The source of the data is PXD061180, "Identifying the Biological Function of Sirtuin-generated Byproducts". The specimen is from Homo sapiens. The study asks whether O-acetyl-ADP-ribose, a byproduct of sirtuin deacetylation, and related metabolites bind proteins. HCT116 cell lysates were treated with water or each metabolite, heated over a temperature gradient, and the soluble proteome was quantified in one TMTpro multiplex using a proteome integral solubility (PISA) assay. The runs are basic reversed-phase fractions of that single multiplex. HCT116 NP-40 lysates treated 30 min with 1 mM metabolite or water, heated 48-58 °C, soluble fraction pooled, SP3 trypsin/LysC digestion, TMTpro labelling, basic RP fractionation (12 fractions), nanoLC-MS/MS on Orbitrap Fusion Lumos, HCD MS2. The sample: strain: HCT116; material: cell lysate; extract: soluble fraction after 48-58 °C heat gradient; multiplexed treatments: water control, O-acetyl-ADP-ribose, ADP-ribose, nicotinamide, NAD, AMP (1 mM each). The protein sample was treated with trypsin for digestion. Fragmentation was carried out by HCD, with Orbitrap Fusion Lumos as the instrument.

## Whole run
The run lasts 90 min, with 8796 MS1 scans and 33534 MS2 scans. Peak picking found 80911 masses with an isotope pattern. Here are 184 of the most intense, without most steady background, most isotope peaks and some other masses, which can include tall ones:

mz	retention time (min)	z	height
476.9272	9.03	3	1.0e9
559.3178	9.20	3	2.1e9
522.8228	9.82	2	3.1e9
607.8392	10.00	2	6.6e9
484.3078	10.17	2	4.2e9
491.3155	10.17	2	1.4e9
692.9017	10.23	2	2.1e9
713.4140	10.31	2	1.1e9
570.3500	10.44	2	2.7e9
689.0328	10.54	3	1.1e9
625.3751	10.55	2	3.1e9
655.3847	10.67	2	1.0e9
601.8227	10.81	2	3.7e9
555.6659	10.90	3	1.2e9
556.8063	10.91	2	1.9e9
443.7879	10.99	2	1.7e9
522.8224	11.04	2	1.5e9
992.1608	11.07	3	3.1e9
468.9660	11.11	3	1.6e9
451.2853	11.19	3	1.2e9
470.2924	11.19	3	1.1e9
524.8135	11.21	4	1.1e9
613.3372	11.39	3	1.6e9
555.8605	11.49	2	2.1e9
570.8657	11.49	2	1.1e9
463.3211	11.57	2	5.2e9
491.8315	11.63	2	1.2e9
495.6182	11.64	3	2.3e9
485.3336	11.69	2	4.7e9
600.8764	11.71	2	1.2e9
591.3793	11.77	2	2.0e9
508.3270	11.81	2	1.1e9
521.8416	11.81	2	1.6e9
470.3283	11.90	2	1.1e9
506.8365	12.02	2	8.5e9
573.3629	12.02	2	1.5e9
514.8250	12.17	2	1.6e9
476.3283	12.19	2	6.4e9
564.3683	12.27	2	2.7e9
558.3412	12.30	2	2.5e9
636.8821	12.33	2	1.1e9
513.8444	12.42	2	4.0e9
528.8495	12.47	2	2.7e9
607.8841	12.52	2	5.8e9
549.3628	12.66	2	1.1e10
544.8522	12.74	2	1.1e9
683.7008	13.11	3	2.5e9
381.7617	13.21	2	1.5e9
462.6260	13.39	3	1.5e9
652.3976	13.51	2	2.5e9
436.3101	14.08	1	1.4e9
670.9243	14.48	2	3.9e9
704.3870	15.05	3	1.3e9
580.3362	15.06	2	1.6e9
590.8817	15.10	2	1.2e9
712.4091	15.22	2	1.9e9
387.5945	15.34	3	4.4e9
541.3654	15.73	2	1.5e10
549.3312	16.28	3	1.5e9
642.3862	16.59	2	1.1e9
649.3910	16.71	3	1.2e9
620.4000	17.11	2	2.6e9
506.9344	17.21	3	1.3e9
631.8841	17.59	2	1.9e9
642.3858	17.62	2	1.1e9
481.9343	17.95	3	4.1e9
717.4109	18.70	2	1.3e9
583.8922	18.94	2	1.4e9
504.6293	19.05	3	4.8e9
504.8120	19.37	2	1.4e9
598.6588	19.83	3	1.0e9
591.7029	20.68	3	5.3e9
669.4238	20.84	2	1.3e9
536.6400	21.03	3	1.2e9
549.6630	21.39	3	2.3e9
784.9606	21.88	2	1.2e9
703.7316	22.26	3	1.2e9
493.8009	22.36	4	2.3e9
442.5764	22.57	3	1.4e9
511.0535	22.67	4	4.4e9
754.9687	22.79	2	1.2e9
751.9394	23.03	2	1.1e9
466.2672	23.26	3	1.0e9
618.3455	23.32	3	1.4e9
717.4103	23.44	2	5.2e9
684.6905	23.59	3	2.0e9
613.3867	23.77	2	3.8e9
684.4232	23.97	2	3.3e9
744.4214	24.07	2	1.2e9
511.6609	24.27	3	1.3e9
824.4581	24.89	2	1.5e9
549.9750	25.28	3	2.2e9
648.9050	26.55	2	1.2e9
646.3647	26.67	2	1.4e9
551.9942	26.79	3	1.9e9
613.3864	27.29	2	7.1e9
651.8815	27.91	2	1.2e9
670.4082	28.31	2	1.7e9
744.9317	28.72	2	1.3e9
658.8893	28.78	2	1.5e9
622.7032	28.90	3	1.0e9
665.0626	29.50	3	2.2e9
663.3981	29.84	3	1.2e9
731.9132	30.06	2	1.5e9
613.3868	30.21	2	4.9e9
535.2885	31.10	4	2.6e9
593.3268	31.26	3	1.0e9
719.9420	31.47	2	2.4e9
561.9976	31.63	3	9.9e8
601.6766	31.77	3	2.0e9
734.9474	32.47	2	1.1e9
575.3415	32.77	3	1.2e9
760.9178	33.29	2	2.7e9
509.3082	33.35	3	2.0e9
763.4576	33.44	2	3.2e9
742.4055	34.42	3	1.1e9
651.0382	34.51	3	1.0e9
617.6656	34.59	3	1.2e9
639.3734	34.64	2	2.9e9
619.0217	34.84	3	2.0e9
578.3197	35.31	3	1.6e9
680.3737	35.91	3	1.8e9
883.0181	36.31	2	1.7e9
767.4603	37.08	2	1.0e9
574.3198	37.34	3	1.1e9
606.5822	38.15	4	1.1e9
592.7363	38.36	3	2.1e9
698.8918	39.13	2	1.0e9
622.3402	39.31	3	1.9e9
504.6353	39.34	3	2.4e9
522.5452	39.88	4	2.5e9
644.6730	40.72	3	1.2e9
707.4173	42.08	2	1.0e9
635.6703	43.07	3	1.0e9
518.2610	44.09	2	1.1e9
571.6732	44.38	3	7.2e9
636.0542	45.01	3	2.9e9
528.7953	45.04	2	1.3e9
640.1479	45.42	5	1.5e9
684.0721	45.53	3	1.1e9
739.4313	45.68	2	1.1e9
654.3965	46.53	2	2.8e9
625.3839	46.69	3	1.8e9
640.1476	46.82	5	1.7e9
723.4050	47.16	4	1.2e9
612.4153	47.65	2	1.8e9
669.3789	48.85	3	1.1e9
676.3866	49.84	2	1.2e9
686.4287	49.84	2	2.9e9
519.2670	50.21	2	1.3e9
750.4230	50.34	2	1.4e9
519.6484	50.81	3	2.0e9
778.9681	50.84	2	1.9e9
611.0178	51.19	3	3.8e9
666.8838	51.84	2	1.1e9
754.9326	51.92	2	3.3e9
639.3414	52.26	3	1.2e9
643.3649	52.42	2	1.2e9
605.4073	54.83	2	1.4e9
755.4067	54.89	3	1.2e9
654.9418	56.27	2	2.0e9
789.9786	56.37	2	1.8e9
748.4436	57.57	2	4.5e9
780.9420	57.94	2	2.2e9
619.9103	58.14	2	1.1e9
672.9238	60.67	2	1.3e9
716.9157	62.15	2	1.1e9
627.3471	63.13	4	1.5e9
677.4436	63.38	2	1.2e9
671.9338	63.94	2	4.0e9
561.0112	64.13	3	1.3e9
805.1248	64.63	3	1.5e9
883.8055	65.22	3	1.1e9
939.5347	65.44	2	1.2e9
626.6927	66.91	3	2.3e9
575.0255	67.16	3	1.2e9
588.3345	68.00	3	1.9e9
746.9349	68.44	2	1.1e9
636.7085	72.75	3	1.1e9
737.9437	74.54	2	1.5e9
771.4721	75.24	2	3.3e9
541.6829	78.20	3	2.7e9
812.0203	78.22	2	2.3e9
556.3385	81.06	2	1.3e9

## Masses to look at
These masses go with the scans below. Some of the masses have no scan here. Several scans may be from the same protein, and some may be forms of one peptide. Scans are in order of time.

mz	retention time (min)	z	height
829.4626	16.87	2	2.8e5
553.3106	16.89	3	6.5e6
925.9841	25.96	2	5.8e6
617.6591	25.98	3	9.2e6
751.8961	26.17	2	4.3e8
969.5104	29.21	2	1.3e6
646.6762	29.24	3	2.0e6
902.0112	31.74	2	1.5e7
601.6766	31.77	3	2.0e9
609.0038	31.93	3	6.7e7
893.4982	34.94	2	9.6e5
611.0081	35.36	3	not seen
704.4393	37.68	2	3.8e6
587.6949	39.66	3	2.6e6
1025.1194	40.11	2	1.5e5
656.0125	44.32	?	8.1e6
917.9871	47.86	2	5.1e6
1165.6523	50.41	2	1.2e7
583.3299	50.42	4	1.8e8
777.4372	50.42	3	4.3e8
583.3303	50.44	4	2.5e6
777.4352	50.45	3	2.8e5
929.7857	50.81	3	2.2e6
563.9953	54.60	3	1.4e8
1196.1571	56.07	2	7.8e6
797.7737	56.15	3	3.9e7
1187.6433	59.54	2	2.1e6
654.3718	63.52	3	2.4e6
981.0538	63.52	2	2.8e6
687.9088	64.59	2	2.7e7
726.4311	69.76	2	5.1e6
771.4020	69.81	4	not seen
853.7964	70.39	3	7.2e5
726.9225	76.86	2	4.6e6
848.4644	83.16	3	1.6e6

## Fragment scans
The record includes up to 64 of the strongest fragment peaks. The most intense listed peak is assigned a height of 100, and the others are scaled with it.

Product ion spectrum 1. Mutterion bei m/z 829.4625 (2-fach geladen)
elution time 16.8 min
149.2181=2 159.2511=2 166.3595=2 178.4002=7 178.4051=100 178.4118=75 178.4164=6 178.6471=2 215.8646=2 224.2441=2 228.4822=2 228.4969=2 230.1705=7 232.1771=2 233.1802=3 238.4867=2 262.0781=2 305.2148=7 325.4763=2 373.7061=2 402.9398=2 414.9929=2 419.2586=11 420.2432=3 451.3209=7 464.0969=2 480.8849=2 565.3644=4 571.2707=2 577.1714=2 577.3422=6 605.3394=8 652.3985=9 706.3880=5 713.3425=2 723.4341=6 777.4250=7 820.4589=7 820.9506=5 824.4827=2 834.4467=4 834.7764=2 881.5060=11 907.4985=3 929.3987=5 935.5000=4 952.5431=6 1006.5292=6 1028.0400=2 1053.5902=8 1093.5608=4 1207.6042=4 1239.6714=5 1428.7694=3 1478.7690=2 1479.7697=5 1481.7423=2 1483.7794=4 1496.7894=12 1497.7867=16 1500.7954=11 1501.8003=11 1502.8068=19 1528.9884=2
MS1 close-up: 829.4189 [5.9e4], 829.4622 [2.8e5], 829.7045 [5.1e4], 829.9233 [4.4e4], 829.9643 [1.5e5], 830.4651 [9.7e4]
Assignment: [TMTpro]-NWTAGTASNK[TMTpro]
Assignment confidence: 99%
Could also be: nothing close
Peak labels: 881.5060 [y6], 419.2586 [b1], 652.3985 [y3], 605.3394 [b2], 1053.5902 [y8], 451.3209 [y1], 305.2148 [tag ion], 820.4589 [p-H2O++], 777.4250 [b4], 952.5431 [y7], 577.3422 [a2], 723.4341 [y4], 1006.5292 [b7], 820.9506 [p-NH3++], 706.3880 [b3], 1239.6714 [y9], 1093.5608 [b8], 935.5000 [b6], 565.3644 [y2], 1207.6042 [b9], 834.4467 [b5], 907.4985 [a6], 824.4827 [y5]

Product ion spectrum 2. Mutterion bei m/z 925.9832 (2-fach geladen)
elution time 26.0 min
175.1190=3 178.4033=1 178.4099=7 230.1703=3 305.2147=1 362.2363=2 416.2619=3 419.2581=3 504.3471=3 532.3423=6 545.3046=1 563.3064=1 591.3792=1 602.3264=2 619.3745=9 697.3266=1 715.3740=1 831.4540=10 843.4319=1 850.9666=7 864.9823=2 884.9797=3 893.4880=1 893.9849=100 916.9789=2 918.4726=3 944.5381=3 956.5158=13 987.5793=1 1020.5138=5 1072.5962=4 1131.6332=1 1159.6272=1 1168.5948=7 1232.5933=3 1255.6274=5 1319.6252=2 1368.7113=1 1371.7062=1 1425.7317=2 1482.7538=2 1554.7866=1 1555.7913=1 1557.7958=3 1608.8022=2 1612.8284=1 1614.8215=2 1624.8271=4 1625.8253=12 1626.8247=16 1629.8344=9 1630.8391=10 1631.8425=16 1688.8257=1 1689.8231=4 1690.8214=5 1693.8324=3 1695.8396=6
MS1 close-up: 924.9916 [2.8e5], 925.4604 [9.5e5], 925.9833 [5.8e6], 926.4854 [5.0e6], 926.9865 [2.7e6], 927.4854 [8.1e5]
Assignment: [TMTpro]-GGLSPDLQSM[Oxidation]EQIR
Assignment confidence: 99%
Could also be: nothing close
Peak labels: 893.9849 [p-CH4SO++], 956.5158 [y8-CH4SO], 831.4540 [b6], 619.3745 [b4], 1168.5948 [y10-CH4SO], 532.3423 [b3], 1020.5138 [y8], 1255.6274 [y11-CH4SO], 1072.5962 [b8], 175.1190 [y1], 944.5381 [b7], 1232.5933 [y10], 504.3471 [a3], 416.2619 [y3], 419.2581 [b2], 1425.7317 [y13-CH4SO], 362.2363 [b1], 916.9789 [p-H2O++], 1319.6252 [y11], 305.2147 [tag ion], 545.3046 [y4], 1159.6272 [b9], 1371.7062 [b11-CH4SO], 1368.7113 [y12-CH4SO], 591.3792 [a4], 715.3740 [y6-CH4SO], 843.4319 [y7-CH4SO], 1131.6332 [a9]

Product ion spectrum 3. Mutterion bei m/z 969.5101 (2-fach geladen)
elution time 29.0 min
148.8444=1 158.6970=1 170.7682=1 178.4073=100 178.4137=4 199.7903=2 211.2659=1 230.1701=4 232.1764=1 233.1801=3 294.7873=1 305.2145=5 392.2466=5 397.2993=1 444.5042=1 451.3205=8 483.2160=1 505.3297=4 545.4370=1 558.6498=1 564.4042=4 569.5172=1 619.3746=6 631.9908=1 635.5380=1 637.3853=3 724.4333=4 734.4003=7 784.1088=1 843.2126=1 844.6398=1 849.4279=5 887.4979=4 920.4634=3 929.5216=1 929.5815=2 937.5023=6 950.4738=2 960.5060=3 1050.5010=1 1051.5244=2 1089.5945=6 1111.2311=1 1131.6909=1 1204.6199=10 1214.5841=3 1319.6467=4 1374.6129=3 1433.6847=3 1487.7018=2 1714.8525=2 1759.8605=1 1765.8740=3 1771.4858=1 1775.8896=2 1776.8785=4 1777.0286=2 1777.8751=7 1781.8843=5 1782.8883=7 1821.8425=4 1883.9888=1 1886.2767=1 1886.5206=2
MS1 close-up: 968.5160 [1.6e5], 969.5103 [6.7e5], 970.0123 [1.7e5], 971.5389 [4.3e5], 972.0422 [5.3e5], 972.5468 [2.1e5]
Assignment: [TMTpro]-SINN[Deamidated]DTTYC[Carbamidomethyl]IK[TMTpro]
Assignment confidence: 99%
Could also be: nothing close
Peak labels: 1204.6199 [y7], 451.3205 [y1], 734.4003 [b4], 619.3746 [b3], 1089.5945 [y6], 392.2466 [b1], 849.4279 [b5], 305.2145 [tag ion], 724.4333 [y3], 1319.6467 [y8], 887.4979 [y4], 564.4042 [y2], 505.3297 [b2], 960.5060 [p-H2O++], 1374.6129 [b9], 1214.5841 [b8], 1433.6847 [y9], 1487.7018 [b10], 1051.5244 [b7], 950.4738 [b6]

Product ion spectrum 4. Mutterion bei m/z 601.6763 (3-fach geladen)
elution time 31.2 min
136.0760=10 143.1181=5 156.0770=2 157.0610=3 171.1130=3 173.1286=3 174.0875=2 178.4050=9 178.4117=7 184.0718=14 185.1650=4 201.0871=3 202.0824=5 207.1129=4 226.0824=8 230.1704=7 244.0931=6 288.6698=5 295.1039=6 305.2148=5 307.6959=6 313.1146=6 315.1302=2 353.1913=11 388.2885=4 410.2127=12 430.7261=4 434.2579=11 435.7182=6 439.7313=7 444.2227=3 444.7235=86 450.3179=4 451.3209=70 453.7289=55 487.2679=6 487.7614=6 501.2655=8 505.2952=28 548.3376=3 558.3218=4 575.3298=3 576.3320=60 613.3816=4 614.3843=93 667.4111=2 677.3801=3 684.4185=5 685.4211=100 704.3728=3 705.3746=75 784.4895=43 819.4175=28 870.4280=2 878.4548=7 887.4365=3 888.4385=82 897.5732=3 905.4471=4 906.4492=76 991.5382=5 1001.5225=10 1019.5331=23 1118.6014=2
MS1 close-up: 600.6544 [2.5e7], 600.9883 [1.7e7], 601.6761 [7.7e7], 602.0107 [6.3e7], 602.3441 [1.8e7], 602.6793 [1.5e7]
Assignment: [TMTpro]-EAAENSLVAYK[TMTpro]
Assignment confidence: 99%
Could also be: nothing close
Peak labels: 685.4211 [y3], 614.3843 [y2], 888.4385 [b6-H2O], 906.4492 [b6], 705.3746 [b4], 451.3209 [y1], 576.3320 [b3], 784.4895 [y4], 819.4175 [b5], 505.2952 [b2], 1019.5331 [b7], 184.0718 [int(NS-H2O)], 434.2579 [b1], 136.0760 [imm. Y], 1001.5225 [b7-H2O], 226.0824 [int(EN-H2O)], 878.4548 [a6], 307.6959 [y2++], 244.0931 [int(EN)], 202.0824 [int(NS)], 305.2148 [tag ion], 991.5382 [a7], 143.1181 [int(VA-CO)], 558.3218 [b3-H2O], 677.3801 [a4], 171.1130 [int(VA)], 897.5732 [y5], 201.0871 [int(AE)], 548.3376 [a3], 174.0875 [int(NS-CO)], 1118.6014 [b8], 667.4111 [y3-H2O], 315.1302 [int(AEN)]

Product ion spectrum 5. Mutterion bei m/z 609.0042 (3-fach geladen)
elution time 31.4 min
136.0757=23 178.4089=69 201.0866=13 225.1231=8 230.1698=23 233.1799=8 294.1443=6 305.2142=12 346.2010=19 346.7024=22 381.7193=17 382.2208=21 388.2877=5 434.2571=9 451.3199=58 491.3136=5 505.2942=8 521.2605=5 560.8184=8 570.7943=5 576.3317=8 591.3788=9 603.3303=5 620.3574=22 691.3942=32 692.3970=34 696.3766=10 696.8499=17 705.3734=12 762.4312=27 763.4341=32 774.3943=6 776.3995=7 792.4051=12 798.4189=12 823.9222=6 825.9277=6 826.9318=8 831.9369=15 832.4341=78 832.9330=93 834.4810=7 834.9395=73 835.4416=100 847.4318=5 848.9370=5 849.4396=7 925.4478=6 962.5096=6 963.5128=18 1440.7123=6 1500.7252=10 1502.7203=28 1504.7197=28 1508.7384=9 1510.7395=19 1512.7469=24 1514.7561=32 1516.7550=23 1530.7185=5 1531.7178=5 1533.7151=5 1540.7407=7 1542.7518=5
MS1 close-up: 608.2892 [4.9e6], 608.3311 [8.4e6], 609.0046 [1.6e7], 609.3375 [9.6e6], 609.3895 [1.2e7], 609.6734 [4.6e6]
Assignment: unassigned

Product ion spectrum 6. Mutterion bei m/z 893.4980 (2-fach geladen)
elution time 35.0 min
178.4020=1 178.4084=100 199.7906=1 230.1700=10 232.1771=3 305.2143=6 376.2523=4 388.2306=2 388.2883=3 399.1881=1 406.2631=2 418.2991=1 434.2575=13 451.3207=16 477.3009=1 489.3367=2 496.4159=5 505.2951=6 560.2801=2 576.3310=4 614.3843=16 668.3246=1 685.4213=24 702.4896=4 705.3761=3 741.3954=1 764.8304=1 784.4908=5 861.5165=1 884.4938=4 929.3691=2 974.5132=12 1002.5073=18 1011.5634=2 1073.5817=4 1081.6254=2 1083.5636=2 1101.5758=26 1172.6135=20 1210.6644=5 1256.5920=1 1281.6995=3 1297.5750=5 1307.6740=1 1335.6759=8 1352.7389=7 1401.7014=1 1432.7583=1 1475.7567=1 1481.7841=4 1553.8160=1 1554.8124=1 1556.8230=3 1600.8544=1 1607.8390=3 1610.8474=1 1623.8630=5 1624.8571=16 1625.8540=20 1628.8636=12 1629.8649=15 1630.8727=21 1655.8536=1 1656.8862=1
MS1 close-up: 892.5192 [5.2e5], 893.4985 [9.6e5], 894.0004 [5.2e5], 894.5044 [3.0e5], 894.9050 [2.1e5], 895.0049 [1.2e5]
Against scan 4, the neutral mass is about 17.03 Da lighter. Recurring here: scan 4's b1, b2, b3, b4, y1, y2, y3 and y4. Shifted by that mass: scan 4's b7 to 1002.5073, b8 to 1101.5758.
Assignment: [TMTpro]-EAAEN[Ammonia-loss]SLVAYK[TMTpro]
Assignment confidence: 70%
Could also be: something unlisted (confidence 30%)
Peak labels: 1101.5758 [b8], 685.4213 [y3], 1172.6135 [b9], 1002.5073 [b7], 614.3843 [y2], 451.3207 [y1], 434.2575 [b1], 974.5132 [a7], 1335.6759 [b10], 1352.7389 [y10], 505.2951 [b2], 305.2143 [tag ion], 1210.6644 [y8], 784.4908 [y4], 576.3310 [b3], 884.4938 [p-H2O++], 1073.5817 [a8], 1281.6995 [y9], 705.3761 [b4], 1081.6254 [y7], 406.2631 [a1], 1083.5636 [b8-H2O], 1307.6740 [a10], 477.3009 [a2]

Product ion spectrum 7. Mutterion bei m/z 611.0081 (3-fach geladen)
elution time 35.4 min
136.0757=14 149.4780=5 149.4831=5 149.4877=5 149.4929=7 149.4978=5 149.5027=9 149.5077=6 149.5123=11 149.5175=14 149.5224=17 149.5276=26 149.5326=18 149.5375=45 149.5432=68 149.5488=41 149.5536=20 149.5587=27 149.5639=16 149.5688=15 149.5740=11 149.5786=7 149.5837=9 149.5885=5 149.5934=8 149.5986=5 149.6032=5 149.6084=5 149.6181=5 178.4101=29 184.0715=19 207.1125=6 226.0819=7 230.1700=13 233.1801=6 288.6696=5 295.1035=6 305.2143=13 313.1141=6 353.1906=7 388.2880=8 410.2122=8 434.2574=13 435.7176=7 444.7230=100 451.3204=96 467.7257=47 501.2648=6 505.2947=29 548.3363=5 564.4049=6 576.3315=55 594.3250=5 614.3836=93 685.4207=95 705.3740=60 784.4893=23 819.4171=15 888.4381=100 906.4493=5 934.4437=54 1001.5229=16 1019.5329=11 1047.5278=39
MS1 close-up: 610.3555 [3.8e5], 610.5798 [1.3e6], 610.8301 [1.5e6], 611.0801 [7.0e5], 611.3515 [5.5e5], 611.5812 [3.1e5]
Relative to scan 4, the neutral mass is about 28.00 Da heavier. The peaks in common include scan 4's b2, b3, b4, b5, y1, y2, y3 and y4. Shifted by that mass: scan 4's b6 to 934.4437, b7 to 1047.5278.
Assignment: [TMTpro]-EAAENS[Formyl]LVAYK[TMTpro]
Assignment confidence: 90%
Could also be: nothing close
Peak labels: 451.3204 [y1], 685.4207 [y3], 614.3836 [y2], 705.3740 [b4], 576.3315 [b3], 934.4437 [b6], 1047.5278 [b7], 505.2947 [b2], 784.4893 [y4], 819.4171 [b5], 136.0757 [imm. Y], 434.2574 [b1], 305.2143 [tag ion], 1019.5329 [a7], 548.3363 [a3], 906.4493 [a6]

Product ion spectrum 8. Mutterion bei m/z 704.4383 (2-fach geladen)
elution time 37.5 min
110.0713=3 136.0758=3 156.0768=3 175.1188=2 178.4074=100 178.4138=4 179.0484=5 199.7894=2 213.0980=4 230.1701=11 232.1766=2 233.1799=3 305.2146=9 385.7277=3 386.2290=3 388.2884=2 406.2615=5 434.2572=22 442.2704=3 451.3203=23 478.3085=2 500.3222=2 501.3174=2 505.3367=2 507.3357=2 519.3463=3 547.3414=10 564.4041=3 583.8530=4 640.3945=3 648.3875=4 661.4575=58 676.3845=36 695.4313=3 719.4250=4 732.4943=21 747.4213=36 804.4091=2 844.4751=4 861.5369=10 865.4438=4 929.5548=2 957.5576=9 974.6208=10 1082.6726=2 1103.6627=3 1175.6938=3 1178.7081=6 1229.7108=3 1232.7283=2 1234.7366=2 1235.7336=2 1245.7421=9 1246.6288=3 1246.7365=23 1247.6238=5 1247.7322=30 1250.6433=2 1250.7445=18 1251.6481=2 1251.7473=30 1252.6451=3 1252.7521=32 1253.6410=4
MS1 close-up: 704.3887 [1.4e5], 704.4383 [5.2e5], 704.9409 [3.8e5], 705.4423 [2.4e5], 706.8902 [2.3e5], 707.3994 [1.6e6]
Assignment: [TMTpro]-ELEAPLK[TMTpro]
Assignment confidence: 99%
Could also be: nothing close
Peak labels: 661.4575 [y3], 747.4213 [b4], 676.3845 [b3], 451.3203 [y1], 434.2572 [b1], 732.4943 [y4], 547.3414 [b2], 974.6208 [y6], 861.5369 [y5], 957.5576 [b6], 305.2146 [tag ion], 406.2615 [a1], 844.4751 [b5], 719.4250 [a4], 648.3875 [a3], 564.4041 [y2], 519.3463 [a2], 695.4313 [p-H2O++]

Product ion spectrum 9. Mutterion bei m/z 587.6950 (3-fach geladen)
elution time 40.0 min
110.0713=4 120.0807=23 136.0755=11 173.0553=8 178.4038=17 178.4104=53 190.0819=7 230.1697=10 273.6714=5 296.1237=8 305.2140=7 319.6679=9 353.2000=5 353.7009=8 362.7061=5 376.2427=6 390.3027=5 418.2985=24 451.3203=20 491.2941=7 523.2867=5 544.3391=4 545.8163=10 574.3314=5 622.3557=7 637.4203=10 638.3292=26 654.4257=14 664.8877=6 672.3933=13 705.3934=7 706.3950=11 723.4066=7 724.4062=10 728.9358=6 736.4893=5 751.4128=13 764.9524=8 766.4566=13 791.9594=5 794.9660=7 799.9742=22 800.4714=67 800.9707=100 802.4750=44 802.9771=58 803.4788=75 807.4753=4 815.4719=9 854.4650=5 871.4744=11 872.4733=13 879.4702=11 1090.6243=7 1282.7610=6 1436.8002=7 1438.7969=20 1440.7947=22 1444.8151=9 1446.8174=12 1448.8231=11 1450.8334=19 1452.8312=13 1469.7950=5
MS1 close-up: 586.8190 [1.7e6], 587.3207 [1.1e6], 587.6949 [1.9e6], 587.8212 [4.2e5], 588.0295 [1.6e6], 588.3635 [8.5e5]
Assignment: [TMTpro]-LPRPPC[Carbamidomethyl]VSVK[TMTpro]
Assignment confidence: 90%
Could also be: nothing close
Peak labels: 418.2985 [b1], 451.3203 [y1], 654.4257 [b3-NH3], 672.3933 [y9++], 637.4203 [y3], 545.8163 [y7++], 1090.6243 [y7], 305.2140 [tag ion], 376.2427 [b4-NH3++], 390.3027 [a1], 736.4893 [y4]

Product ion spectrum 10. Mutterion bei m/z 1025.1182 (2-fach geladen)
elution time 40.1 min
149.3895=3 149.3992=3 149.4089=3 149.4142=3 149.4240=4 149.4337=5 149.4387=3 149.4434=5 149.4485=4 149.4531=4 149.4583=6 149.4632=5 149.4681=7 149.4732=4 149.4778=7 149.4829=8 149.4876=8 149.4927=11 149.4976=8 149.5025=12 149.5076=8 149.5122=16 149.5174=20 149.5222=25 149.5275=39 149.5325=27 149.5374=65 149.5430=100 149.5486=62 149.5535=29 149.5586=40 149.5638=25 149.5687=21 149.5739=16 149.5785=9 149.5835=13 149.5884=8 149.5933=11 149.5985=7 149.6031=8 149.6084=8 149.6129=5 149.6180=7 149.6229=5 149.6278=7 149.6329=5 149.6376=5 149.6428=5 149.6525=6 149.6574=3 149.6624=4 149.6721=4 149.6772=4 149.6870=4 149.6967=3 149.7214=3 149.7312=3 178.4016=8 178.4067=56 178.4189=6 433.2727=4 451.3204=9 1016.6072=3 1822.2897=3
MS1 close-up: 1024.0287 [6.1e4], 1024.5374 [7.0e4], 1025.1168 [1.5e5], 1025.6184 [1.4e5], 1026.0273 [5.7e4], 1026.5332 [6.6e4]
Assignment: [TMTpro]-QVQLSQGQNVVIK[TMTpro]
Assignment confidence: 60%
Could also be: something unlisted (confidence 40%)
Peak labels: 451.3204 [y1], 433.2727 [b1], 1016.6072 [p-NH3++]

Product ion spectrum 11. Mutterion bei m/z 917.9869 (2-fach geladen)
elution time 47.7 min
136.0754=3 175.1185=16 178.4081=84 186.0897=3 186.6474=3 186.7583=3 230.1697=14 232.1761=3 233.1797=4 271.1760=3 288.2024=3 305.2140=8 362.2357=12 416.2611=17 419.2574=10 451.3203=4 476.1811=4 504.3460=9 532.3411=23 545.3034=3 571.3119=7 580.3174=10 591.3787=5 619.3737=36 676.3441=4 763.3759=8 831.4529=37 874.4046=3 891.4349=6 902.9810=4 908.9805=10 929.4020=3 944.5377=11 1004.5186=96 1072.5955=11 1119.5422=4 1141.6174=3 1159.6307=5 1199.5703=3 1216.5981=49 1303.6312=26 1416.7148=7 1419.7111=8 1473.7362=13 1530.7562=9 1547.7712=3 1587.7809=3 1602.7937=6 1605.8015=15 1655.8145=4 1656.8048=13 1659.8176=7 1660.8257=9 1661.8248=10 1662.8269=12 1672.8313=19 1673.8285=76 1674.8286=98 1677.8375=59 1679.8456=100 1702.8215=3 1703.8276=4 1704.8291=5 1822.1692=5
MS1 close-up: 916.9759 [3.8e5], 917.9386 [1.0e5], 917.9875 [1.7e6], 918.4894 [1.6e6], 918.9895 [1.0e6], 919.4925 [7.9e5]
Compared with scan 2, this peptide measures about 15.99 Da lighter. The peaks in common include that scan's b4, b6, b7, b8, b9, y1, y3 and y4. Moved by the same mass: that scan's y8 to 1004.5186, y10 to 1216.5981, y11 to 1303.6312.
Assignment: [TMTpro]-GGLSPDLQSMEQIR
Assignment confidence: 99%
Could also be: nothing close
Peak labels: 1004.5186 [y8], 1216.5981 [y10], 831.4529 [b6], 619.3737 [b4], 1303.6312 [y11], 532.3411 [b3], 416.2611 [y3], 175.1185 [y1], 1473.7362 [y13], 362.2357 [b1], 944.5377 [b7], 1072.5955 [b8], 908.9805 [p-H2O++], 419.2574 [b2], 504.3460 [a3], 763.3759 [y6], 1419.7111 [b11], 305.2140 [tag ion], 1416.7148 [y12], 891.4349 [y7], 591.3787 [a4], 1159.6307 [b9], 1119.5422 [y9], 676.3441 [y5], 476.1811 [int(QSME)], 288.2024 [y2], 1547.7712 [b12], 874.4046 [y7-NH3], 1141.6174 [b9-H2O], 1199.5703 [y10-NH3], 271.1760 [y2-NH3], 545.3034 [y4]

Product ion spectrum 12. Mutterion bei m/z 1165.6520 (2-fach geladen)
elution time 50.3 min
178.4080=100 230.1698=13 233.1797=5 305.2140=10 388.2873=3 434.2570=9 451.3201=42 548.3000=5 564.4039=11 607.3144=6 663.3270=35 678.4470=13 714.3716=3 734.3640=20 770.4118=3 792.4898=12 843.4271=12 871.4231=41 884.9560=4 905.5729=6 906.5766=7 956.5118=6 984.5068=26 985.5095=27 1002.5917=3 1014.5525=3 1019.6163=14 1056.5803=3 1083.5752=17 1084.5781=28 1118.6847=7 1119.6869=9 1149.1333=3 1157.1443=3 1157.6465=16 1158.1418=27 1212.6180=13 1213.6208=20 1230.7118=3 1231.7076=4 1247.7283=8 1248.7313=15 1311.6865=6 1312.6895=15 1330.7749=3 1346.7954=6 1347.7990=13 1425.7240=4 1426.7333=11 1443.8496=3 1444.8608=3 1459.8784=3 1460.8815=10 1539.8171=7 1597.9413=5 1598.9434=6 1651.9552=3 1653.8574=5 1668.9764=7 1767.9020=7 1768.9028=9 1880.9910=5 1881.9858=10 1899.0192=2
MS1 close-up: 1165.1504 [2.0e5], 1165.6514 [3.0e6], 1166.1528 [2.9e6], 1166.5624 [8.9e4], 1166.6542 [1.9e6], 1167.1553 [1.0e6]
Assignment: [TMTpro]-ENDAHLVEVNLNNIK[TMTpro]
Assignment confidence: 99%
Could also be: nothing close
Peak labels: 451.3201 [y1], 871.4231 [b5], 663.3270 [b3], 985.5095 [b6 M+1], 984.5068 [b6], 734.3640 [b4], 1083.5752 [b7], 1019.6163 [y6], 678.4470 [y3], 1212.6180 [b8], 843.4271 [a5], 792.4898 [y4], 564.4039 [y2], 305.2140 [tag ion], 434.2570 [b1], 1119.6869 [y7 M+1], 1247.7283 [y8], 1118.6847 [y7], 906.5766 [y5 M+1], 905.5729 [y5], 1311.6865 [b9], 956.5118 [a6], 1346.7954 [y9], 548.3000 [b2], 1425.7240 [b10], 1231.7076 [y8-NH3 M+1], 1002.5917 [y6-NH3], 1157.1443 [p-NH3++], 1230.7118 [y8-NH3], 1459.8784 [y10]

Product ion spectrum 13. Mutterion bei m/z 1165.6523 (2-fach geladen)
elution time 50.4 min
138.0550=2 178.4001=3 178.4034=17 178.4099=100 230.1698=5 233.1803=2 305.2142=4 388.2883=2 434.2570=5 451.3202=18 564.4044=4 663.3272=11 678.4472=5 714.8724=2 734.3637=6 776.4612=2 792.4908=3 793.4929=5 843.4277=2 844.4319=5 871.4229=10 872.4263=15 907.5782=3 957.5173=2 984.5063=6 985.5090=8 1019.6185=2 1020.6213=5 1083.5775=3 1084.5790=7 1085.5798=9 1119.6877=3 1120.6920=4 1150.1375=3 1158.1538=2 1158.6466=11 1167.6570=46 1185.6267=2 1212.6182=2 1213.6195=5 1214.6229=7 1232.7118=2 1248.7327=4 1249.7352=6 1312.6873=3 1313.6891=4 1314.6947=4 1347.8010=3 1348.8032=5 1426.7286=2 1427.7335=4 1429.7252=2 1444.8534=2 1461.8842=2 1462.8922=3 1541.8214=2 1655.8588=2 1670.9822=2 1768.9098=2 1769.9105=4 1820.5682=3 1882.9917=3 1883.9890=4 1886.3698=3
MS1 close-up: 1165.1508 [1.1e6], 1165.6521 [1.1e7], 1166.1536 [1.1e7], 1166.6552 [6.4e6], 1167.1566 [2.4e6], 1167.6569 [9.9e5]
The same precursor as scan 12 and at about the same time. Shared peaks include scan 12's b6, b7, b8, y1, y2, y3, y4 and y6.
Assignment: [TMTpro]-ENDAHLVEVNLNNIK[TMTpro]
Assignment confidence: 99%
Could also be: nothing close
Peak labels: 451.3202 [y1], 663.3272 [b3], 871.4229 [b5], 984.5063 [b6], 734.3637 [b4], 678.4472 [y3], 434.2570 [b1], 305.2142 [tag ion], 564.4044 [y2], 792.4908 [y4], 1083.5775 [b7], 1212.6182 [b8], 843.4277 [a5], 1019.6185 [y6]

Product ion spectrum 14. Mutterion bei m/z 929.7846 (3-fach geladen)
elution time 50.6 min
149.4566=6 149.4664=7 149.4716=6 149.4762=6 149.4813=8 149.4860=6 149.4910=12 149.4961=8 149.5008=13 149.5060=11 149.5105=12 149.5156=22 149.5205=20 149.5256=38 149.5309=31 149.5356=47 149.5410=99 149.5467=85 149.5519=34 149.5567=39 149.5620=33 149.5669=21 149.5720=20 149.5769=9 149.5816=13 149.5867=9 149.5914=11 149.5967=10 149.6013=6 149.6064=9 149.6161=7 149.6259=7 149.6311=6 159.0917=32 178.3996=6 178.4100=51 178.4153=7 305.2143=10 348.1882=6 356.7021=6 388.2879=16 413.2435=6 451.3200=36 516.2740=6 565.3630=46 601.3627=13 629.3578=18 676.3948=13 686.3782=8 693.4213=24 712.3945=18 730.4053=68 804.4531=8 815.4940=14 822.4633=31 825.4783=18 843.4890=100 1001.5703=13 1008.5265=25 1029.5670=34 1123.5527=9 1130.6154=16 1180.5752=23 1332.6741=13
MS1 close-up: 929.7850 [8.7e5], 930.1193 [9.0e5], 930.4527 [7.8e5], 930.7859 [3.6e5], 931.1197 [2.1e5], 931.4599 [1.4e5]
Assignment: [TMTpro]-D[Dehydrated]NLTLWTSDM[Oxidation]QGDGEEQNK[TMTpro]
Assignment confidence: 85%
Could also be: something unlisted (confidence 15%)
Peak labels: 843.4890 [b5], 730.4053 [b4], 565.3630 [y2], 451.3200 [y1], 1029.5670 [b6], 159.0917 [imm. W], 822.4633 [y4], 1008.5265 [y6], 693.4213 [y3], 1180.5752 [y8], 629.3578 [b3], 712.3945 [b4-H2O], 825.4783 [b5-H2O], 1130.6154 [b7], 815.4940 [a5], 601.3627 [a3], 1001.5703 [a6], 676.3948 [y3-NH3], 1332.6741 [b9], 305.2143 [tag ion], 1123.5527 [y7], 804.4531 [y4-H2O], 516.2740 [b2]

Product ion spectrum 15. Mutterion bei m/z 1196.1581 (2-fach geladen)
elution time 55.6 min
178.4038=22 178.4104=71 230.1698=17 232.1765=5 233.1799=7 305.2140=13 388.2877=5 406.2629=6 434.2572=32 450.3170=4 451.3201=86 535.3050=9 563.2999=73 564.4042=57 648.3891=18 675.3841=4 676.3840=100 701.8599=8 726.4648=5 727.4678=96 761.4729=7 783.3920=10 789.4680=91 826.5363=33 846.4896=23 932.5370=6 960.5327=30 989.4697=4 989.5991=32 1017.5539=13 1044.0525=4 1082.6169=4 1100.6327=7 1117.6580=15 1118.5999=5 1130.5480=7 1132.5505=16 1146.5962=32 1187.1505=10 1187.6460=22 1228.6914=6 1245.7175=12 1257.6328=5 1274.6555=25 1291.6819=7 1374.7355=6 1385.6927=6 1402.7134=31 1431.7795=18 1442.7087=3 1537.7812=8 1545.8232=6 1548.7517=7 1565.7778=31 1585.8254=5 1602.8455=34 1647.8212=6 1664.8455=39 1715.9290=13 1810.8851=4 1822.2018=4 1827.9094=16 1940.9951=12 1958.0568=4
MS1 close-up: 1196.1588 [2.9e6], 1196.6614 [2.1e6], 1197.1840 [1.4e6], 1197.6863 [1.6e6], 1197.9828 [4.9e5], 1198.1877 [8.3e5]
Assignment: [TMTpro]-EEIIGNGEQQYVYLK[TMTpro]
Assignment confidence: 99%
Could also be: nothing close
Peak labels: 676.3840 [b3], 727.4678 [y3], 789.4680 [b4], 451.3201 [y1], 563.2999 [b2], 564.4042 [y2], 1664.8455 [b12], 1602.8455 [y11], 826.5363 [y4], 1146.5962 [b8], 434.2572 [b1], 989.5991 [y5], 1402.7134 [b10], 1565.7778 [b11], 960.5327 [b6], 1274.6555 [b9], 846.4896 [b5], 1187.6460 [p-NH3++], 648.3891 [a3], 1431.7795 [y9], 1827.9094 [b13], 1117.6580 [y6], 305.2140 [tag ion], 1017.5539 [b7], 1715.9290 [y12], 1245.7175 [y7], 1940.9951 [b14], 1187.1505 [p-H2O++], 535.3050 [a2], 1537.7812 [a11], 1100.6327 [y6-NH3], 761.4729 [a4], 1548.7517 [b11-NH3], 1228.6914 [y7-NH3], 1647.8212 [b12-NH3], 1545.8232 [y10], 1385.6927 [b10-NH3], 932.5370 [a6], 406.2629 [a1], 1585.8254 [y11-NH3], 1257.6328 [b9-NH3], 1118.5999 [a8], 1810.8851 [b13-NH3], 1958.0568 [y14]

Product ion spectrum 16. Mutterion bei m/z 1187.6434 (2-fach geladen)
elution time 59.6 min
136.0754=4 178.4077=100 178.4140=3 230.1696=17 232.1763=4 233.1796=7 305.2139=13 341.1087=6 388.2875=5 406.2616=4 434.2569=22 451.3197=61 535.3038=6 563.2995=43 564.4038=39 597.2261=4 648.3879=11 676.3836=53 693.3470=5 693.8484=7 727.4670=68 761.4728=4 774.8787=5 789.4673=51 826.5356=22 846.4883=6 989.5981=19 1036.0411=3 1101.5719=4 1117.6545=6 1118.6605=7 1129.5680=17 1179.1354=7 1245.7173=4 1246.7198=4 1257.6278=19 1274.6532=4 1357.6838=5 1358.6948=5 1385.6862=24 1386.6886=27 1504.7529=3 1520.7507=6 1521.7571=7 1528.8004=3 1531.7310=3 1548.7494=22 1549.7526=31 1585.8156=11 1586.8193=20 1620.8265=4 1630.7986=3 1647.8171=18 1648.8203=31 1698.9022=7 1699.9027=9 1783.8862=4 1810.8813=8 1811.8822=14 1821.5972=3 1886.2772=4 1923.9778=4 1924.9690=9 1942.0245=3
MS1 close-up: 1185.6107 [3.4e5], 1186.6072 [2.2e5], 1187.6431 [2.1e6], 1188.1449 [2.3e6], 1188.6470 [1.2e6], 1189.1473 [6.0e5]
Compared with scan 15, this peptide measures about 17.03 Da lighter. Recurring here: scan 15's b5, y1, y2, y3, y4, y5, y6 and y7. Shifted by that mass: that scan's b8 to 1129.5680, b9 to 1257.6278, b10 to 1385.6862, b11 to 1548.7494, b12 to 1647.8171.
Assignment: [TMTpro]-EEIIGN[Ammonia-loss]GEQQYVYLK[TMTpro]
Assignment confidence: 70%
Could also be: something unlisted (confidence 30%)
Peak labels: 727.4670 [y3], 451.3197 [y1], 676.3836 [b3], 789.4673 [b4], 563.2995 [b2], 564.4038 [y2], 1648.8203 [b12 M+1], 1549.7526 [b11 M+1], 1386.6886 [b10 M+1], 1385.6862 [b10], 434.2569 [b1], 1548.7494 [b11], 826.5356 [y4], 1586.8193 [y11 M+1], 1257.6278 [b9], 989.5981 [y5], 1647.8171 [b12], 1129.5680 [b8], 1811.8822 [b13 M+1], 305.2139 [tag ion], 648.3879 [a3], 1585.8156 [y11], 1699.9027 [y12 M+1], 1924.9690 [b14 M+1], 1810.8813 [b13], 1521.7571 [a11 M+1], 1179.1354 [p-NH3++], 1698.9022 [y12], 1118.6605 [y6 M+1], 341.1087 [int(GN[Ammonia-loss]GE)], 846.4883 [b5], 535.3038 [a2], 1117.6545 [y6], 1520.7507 [a11], 1358.6948 [a10 M+1], 1357.6838 [a10], 1246.7198 [y7 M+1], 406.2616 [a1], 1923.9778 [b14], 1101.5719 [a8], 761.4728 [a4], 136.0754 [imm. Y], 1245.7173 [y7], 1630.7986 [b12-NH3], 1531.7310 [b11-NH3], 1528.8004 [y10]

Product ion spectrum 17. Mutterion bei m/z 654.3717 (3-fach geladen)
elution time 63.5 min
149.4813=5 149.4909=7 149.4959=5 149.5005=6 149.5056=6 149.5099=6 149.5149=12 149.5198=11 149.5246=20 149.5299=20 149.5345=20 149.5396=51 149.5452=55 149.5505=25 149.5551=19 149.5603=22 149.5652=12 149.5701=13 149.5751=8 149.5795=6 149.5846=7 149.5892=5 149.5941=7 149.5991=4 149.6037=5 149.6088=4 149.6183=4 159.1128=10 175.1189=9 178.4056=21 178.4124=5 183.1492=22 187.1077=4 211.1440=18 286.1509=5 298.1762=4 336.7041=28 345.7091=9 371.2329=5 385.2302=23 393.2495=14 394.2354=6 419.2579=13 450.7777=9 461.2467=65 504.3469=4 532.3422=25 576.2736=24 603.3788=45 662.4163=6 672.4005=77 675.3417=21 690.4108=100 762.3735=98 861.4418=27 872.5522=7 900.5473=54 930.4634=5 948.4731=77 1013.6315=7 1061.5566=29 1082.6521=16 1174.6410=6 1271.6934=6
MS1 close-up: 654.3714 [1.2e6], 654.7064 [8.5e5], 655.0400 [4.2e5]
Assignment: [TMTpro]-NLASPLLSVSVDGTQR
Assignment confidence: 99%
Could also be: nothing close
Peak labels: 690.4108 [b4], 762.3735 [y7], 948.4731 [y9], 672.4005 [b4-H2O], 461.2467 [y4], 900.5473 [b6], 603.3788 [b3], 1061.5566 [y10], 861.4418 [y8], 532.3422 [b2], 576.2736 [y5], 183.1492 [int(PL-CO)], 675.3417 [y6], 211.1440 [int(PL)], 1082.6521 [b8-H2O], 419.2579 [b1], 159.1128 [int(SV-CO)], 175.1189 [y1], 872.5522 [a6], 1013.6315 [b7], 662.4163 [a4], 1174.6410 [y11], 1271.6934 [y12], 286.1509 [y2-NH3], 930.4634 [y9-H2O], 187.1077 [int(SV)], 504.3469 [a2], 298.1762 [int(SPL)]

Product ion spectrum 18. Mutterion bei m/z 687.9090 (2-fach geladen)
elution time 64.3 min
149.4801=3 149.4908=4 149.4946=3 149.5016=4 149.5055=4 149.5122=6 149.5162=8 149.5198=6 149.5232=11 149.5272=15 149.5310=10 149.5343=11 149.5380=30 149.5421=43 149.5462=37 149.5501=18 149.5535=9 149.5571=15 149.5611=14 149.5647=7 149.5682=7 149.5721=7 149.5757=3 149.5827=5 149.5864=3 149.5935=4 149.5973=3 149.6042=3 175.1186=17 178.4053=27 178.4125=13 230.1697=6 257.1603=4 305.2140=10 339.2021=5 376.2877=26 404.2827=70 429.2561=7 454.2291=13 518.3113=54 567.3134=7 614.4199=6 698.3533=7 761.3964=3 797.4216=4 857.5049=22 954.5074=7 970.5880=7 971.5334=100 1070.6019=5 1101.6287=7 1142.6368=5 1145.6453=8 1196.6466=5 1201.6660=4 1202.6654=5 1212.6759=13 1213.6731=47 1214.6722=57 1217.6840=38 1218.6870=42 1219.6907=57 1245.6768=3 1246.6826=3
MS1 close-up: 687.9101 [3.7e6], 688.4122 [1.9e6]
Assignment: [TMTpro]-VPLQDLMVR
Assignment confidence: 99%
Could also be: nothing close
Peak labels: 971.5334 [y8], 404.2827 [b1], 518.3113 [y4], 376.2877 [a1], 857.5049 [b5], 175.1186 [y1], 454.2291 [int(PLQD)], 305.2140 [tag ion], 970.5880 [b6], 567.3134 [int(PLQDL)], 954.5074 [y8-NH3], 698.3533 [int(PLQDLM)], 1101.6287 [b7], 614.4199 [b3], 339.2021 [int(PLQ)], 257.1603 [y2-NH3], 761.3964 [y6]

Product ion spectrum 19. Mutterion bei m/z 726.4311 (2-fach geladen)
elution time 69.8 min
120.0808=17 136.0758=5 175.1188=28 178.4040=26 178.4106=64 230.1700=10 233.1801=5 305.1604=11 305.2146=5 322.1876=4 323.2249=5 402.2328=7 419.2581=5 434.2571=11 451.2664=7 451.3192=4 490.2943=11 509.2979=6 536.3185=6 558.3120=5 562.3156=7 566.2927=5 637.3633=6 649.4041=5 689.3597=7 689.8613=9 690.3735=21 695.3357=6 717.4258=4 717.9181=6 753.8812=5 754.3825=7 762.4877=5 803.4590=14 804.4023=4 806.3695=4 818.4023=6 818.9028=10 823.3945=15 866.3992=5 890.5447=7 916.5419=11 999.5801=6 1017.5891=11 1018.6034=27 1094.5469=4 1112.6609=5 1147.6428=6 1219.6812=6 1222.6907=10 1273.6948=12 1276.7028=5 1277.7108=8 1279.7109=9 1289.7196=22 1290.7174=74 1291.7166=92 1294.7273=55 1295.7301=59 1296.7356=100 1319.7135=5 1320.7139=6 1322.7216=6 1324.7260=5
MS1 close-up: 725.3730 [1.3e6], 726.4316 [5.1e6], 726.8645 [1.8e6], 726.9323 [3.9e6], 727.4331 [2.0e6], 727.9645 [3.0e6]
Assignment: [TMTpro]-EQQILTLFR
Assignment confidence: 99%
Could also be: nothing close
Peak labels: 175.1188 [y1], 1018.6034 [y8], 690.3735 [b3], 120.0808 [imm. F], 803.4590 [b4], 305.1604 [y2-NH3], 1017.5891 [b6], 434.2571 [b1], 916.5419 [b5], 890.5447 [y7], 562.3156 [b2], 999.5801 [b6-H2O], 536.3185 [y4], 717.9181 [p-NH3++], 649.4041 [y5], 305.2146 [tag ion], 762.4877 [y6], 1112.6609 [b7-H2O], 717.4258 [p-H2O++], 322.1876 [y2]

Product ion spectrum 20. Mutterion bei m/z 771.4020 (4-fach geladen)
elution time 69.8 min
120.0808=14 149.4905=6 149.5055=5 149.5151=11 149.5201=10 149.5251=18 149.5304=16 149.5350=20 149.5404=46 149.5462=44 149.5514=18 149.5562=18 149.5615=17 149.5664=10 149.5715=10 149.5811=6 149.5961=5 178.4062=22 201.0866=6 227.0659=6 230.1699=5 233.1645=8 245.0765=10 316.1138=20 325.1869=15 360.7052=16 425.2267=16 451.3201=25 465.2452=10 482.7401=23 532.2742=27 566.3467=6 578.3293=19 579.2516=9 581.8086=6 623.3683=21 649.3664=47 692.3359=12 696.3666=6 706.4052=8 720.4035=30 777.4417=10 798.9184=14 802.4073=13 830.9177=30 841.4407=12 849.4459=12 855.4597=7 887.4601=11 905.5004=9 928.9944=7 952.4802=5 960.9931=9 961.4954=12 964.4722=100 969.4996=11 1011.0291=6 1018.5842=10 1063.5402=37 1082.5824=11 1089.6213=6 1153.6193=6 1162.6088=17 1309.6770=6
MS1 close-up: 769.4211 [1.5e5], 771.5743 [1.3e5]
Assignment: [TMTpro]-C[Carbamidomethyl]LAAEDVVFIGPDTHAIQAM[Oxidation]GDK[TMTpro]
Assignment confidence: 99%
Could also be: nothing close
Peak labels: 964.4722 [b6], 649.3664 [b3], 1063.5402 [b7], 830.9177 [y13++], 720.4035 [b4], 451.3201 [y1], 623.3683 [y3], 316.1138 [int(AED)], 578.3293 [b2], 1162.6088 [b8], 120.0808 [imm. F], 798.9184 [y13-CH4SO++], 802.4073 [y12++], 961.4954 [y15++ M+1], 849.4459 [b5], 841.4407 [y5], 969.4996 [y6], 887.4601 [y14++], 1082.5824 [y7], 1018.5842 [y7-CH4SO], 777.4417 [y5-CH4SO], 245.0765 [int(ED)], 465.2452 [b1], 960.9931 [y15++], 905.5004 [y6-CH4SO], 706.4052 [y4-CH4SO], 928.9944 [y15-CH4SO++], 855.4597 [y14-CH4SO++], 201.0866 [int(AE)], 1089.6213 [y8-CH4SO], 1153.6193 [y8], 566.3467 [y2], 227.0659 [int(ED-H2O)], 1309.6770 [b9], 696.3666 [y10++], 952.4802 [y6-NH3]

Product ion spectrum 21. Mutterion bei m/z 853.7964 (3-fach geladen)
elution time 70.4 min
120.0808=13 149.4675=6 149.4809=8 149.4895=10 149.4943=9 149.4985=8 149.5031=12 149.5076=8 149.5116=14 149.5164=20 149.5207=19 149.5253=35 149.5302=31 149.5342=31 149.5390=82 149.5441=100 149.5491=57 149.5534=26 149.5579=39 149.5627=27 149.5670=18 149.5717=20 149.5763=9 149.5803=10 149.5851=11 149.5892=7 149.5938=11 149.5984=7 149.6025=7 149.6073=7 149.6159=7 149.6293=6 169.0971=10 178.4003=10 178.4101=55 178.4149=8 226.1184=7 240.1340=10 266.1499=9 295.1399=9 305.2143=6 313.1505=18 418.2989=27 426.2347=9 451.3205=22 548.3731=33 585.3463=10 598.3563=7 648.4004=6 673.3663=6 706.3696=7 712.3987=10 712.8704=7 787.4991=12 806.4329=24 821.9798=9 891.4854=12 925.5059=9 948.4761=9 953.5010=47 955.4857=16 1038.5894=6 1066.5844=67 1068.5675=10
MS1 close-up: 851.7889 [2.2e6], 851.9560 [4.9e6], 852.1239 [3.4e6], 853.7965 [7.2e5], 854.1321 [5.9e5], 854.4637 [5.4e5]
Assignment: [TMTpro]-AQTGSGFLPSQLLDQNM[Oxidation]K[TMTpro]
Assignment confidence: 90%
Could also be: nothing close
Peak labels: 1066.5844 [b8], 953.5010 [b7], 806.4329 [b6], 451.3205 [y1], 955.4857 [y5], 120.0808 [imm. F], 891.4854 [y5-CH4SO], 1068.5675 [y6], 712.3987 [y3], 925.5059 [a7], 598.3563 [y2], 648.4004 [y3-CH4SO], 1038.5894 [a8], 305.2143 [tag ion]

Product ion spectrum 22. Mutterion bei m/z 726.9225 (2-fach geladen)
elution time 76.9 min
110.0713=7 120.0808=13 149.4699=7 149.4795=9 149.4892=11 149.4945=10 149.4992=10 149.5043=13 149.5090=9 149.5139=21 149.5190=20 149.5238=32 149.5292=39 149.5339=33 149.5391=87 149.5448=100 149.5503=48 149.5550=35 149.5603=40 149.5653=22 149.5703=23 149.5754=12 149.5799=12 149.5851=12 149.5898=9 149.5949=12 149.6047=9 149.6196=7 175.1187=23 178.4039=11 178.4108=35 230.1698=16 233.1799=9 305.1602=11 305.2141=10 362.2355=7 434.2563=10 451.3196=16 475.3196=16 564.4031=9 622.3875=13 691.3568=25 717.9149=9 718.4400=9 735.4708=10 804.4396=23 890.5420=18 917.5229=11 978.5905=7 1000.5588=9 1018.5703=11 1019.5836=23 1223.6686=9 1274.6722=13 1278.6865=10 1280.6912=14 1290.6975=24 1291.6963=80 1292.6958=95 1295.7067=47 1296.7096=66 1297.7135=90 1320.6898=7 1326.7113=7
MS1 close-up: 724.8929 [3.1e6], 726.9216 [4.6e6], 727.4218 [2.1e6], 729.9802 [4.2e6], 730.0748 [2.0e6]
Compared with scan 19, the neutral mass is about 0.98 Da heavier. The peaks in common include that scan's b1, y1 and y7. Moved by the same mass: scan 19's b3 to 691.3568, b4 to 804.4396, b5 to 917.5229, b6 to 1018.5703, y8 to 1019.5836.
Assignment: [TMTpro]-EQ[Deamidated]QILTLFR
Assignment confidence: 85%
Could also be: something unlisted (confidence 15%)
Peak labels: 691.3568 [b3], 1019.5836 [y8], 175.1187 [y1], 804.4396 [b4], 890.5420 [y7], 120.0808 [imm. F], 917.5229 [b5], 1018.5703 [b6], 305.1602 [y2-NH3], 434.2563 [b1], 305.2141 [tag ion], 1000.5588 [b6-H2O], 717.9149 [p-H2O++]

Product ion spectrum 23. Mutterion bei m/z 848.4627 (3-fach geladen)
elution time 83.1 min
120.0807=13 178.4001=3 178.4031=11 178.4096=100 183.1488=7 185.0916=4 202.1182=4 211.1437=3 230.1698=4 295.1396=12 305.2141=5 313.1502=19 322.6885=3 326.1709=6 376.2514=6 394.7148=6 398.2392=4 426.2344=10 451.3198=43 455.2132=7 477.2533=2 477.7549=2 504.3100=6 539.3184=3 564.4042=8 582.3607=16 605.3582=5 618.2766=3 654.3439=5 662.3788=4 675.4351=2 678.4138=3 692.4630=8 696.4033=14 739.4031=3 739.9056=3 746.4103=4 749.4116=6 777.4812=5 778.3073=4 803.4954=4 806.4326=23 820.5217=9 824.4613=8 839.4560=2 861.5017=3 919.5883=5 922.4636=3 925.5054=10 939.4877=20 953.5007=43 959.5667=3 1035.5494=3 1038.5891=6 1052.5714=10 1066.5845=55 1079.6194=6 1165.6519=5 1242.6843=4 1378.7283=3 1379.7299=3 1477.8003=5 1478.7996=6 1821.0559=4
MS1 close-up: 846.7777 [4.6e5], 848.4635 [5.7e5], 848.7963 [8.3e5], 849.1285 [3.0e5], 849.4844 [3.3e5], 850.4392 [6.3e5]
Compared with scan 21, the neutral mass is about 16.00 Da lighter. The peaks in common include that scan's b6, b7, b8 and y1. Shifted by that mass: scan 21's y2 to 582.3607, y3 to 696.4033, y5 to 939.4877, y6 to 1052.5714.
Assignment: [TMTpro]-AQTGSGFLPSQLLDQNMK[TMTpro]
Assignment confidence: 99%
Could also be: nothing close
Peak labels: 1066.5845 [b8], 953.5007 [b7], 451.3198 [y1], 806.4326 [b6], 939.4877 [y5], 313.1502 [int(PSQ)], 582.3607 [y2], 696.4033 [y3], 120.0807 [imm. F], 295.1396 [int(PSQ-H2O)], 925.5054 [a7], 426.2344 [int(LPSQ)], 1052.5714 [y6], 824.4613 [y4], 183.1488 [int(LP-CO)], 1478.7996 [y10 M+1], 504.3100 [b2], 1038.5891 [a8], 749.4116 [b5], 376.2514 [b1], 605.3582 [b3], 1477.8003 [y10], 305.2141 [tag ion], 1165.6519 [y7], 654.3439 [int(PSQLLD)], 662.3788 [b4], 185.0916 [int(PS)], 539.3184 [int(PSQLL)], 922.4636 [y5-NH3], 1379.7299 [b11 M+1], 739.9056 [y10++ M+1], 1035.5494 [y6-NH3], 739.4031 [y10++], 1378.7283 [b11], 211.1437 [int(LP)]

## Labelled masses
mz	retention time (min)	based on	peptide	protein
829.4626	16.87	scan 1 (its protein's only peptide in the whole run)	[TMTpro]-NWTAGTASNK[TMTpro]	SERINC5 (rests on one peptide)
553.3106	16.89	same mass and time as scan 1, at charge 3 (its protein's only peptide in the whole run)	[TMTpro]-NWTAGTASNK[TMTpro]	SERINC5 (rests on one peptide)
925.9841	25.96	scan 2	[TMTpro]-GGLSPDLQSM[Oxidation]EQIR	PPP1CA (or a close relative)
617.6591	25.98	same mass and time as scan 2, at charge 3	[TMTpro]-GGLSPDLQSM[Oxidation]EQIR	PPP1CA (or a close relative)
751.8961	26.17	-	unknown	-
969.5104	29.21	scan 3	[TMTpro]-SINN[Deamidated]DTTYC[Carbamidomethyl]IK[TMTpro]	LACTB2
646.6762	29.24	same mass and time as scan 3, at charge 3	[TMTpro]-SINN[Deamidated]DTTYC[Carbamidomethyl]IK[TMTpro]	LACTB2
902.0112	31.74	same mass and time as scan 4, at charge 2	[TMTpro]-EAAENSLVAYK[TMTpro]	YWHAE
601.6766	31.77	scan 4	[TMTpro]-EAAENSLVAYK[TMTpro]	YWHAE
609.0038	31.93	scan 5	unknown	-
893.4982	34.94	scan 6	[TMTpro]-EAAEN[Ammonia-loss]SLVAYK[TMTpro] (uncertain)	YWHAE, if the peptide is right
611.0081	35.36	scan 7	[TMTpro]-EAAENS[Formyl]LVAYK[TMTpro]	YWHAE
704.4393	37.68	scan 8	[TMTpro]-ELEAPLK[TMTpro]	PPP1CA (or a close relative)
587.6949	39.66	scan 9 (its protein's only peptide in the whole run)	[TMTpro]-LPRPPC[Carbamidomethyl]VSVK[TMTpro]	SARG (rests on one peptide)
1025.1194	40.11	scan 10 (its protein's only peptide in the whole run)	[TMTpro]-QVQLSQGQNVVIK[TMTpro] (uncertain)	ZC3H3, if the peptide is right (rests on one peptide)
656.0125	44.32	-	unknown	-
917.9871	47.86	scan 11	[TMTpro]-GGLSPDLQSMEQIR	PPP1CA (or a close relative)
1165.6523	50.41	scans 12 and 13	[TMTpro]-ENDAHLVEVNLNNIK[TMTpro]	TMOD3
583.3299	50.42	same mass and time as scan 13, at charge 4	[TMTpro]-ENDAHLVEVNLNNIK[TMTpro]	TMOD3
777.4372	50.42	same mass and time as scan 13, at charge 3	[TMTpro]-ENDAHLVEVNLNNIK[TMTpro]	TMOD3
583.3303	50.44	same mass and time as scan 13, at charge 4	[TMTpro]-ENDAHLVEVNLNNIK[TMTpro]	TMOD3
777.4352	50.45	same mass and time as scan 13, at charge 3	[TMTpro]-ENDAHLVEVNLNNIK[TMTpro]	TMOD3
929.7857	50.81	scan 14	[TMTpro]-D[Dehydrated]NLTLWTSDM[Oxidation]QGDGEEQNK[TMTpro]	YWHAE
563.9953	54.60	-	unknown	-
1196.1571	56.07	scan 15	[TMTpro]-EEIIGNGEQQYVYLK[TMTpro]	LACTB2
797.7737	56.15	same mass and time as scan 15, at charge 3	[TMTpro]-EEIIGNGEQQYVYLK[TMTpro]	LACTB2
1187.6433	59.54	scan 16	[TMTpro]-EEIIGN[Ammonia-loss]GEQQYVYLK[TMTpro] (uncertain)	LACTB2, if the peptide is right
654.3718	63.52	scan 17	[TMTpro]-NLASPLLSVSVDGTQR	PCCA
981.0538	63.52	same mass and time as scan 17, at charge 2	[TMTpro]-NLASPLLSVSVDGTQR	PCCA
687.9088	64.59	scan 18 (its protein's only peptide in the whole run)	[TMTpro]-VPLQDLMVR	DNPEP (rests on one peptide)
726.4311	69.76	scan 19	[TMTpro]-EQQILTLFR	LACTB2
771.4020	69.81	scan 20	[TMTpro]-C[Carbamidomethyl]LAAEDVVFIGPDTHAIQAM[Oxidation]GDK[TMTpro]	PCCA
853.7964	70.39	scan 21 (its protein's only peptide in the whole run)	[TMTpro]-AQTGSGFLPSQLLDQNM[Oxidation]K[TMTpro]	ICA1 (rests on one peptide)
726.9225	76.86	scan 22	[TMTpro]-EQ[Deamidated]QILTLFR	LACTB2
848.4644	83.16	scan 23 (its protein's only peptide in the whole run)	[TMTpro]-AQTGSGFLPSQLLDQNMK[TMTpro]	ICA1 (rests on one peptide)

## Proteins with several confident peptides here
- Scans 2, 8 and 11: 2 peptides of Serine/threonine-protein phosphatase PP1-alpha catalytic subunit (PPP1CA, P62136). These scans cover residues 54-60 and 174-187 of its 330 residues. Each could also come from a close relative.
- Scans 3, 15, 19 and 22: 3 peptides of Endoribonuclease LACTB2 (LACTB2, Q53H82). These scans cover residues 92-102, 111-125 and 221-229 of its 288 residues. Scan 16 may belong here too.
- Scans 4, 7 and 14: 2 peptides of 14-3-3 protein epsilon (YWHAE, P62258). These scans cover residues 143-153 and 226-244 of its 255 residues. Scan 6 may belong here too.
- Scans 17 and 20: 2 peptides of Propionyl-CoA carboxylase alpha chain, mitochondrial (PCCA, P05165). These scans cover residues 155-177 and 597-612 of its 728 residues.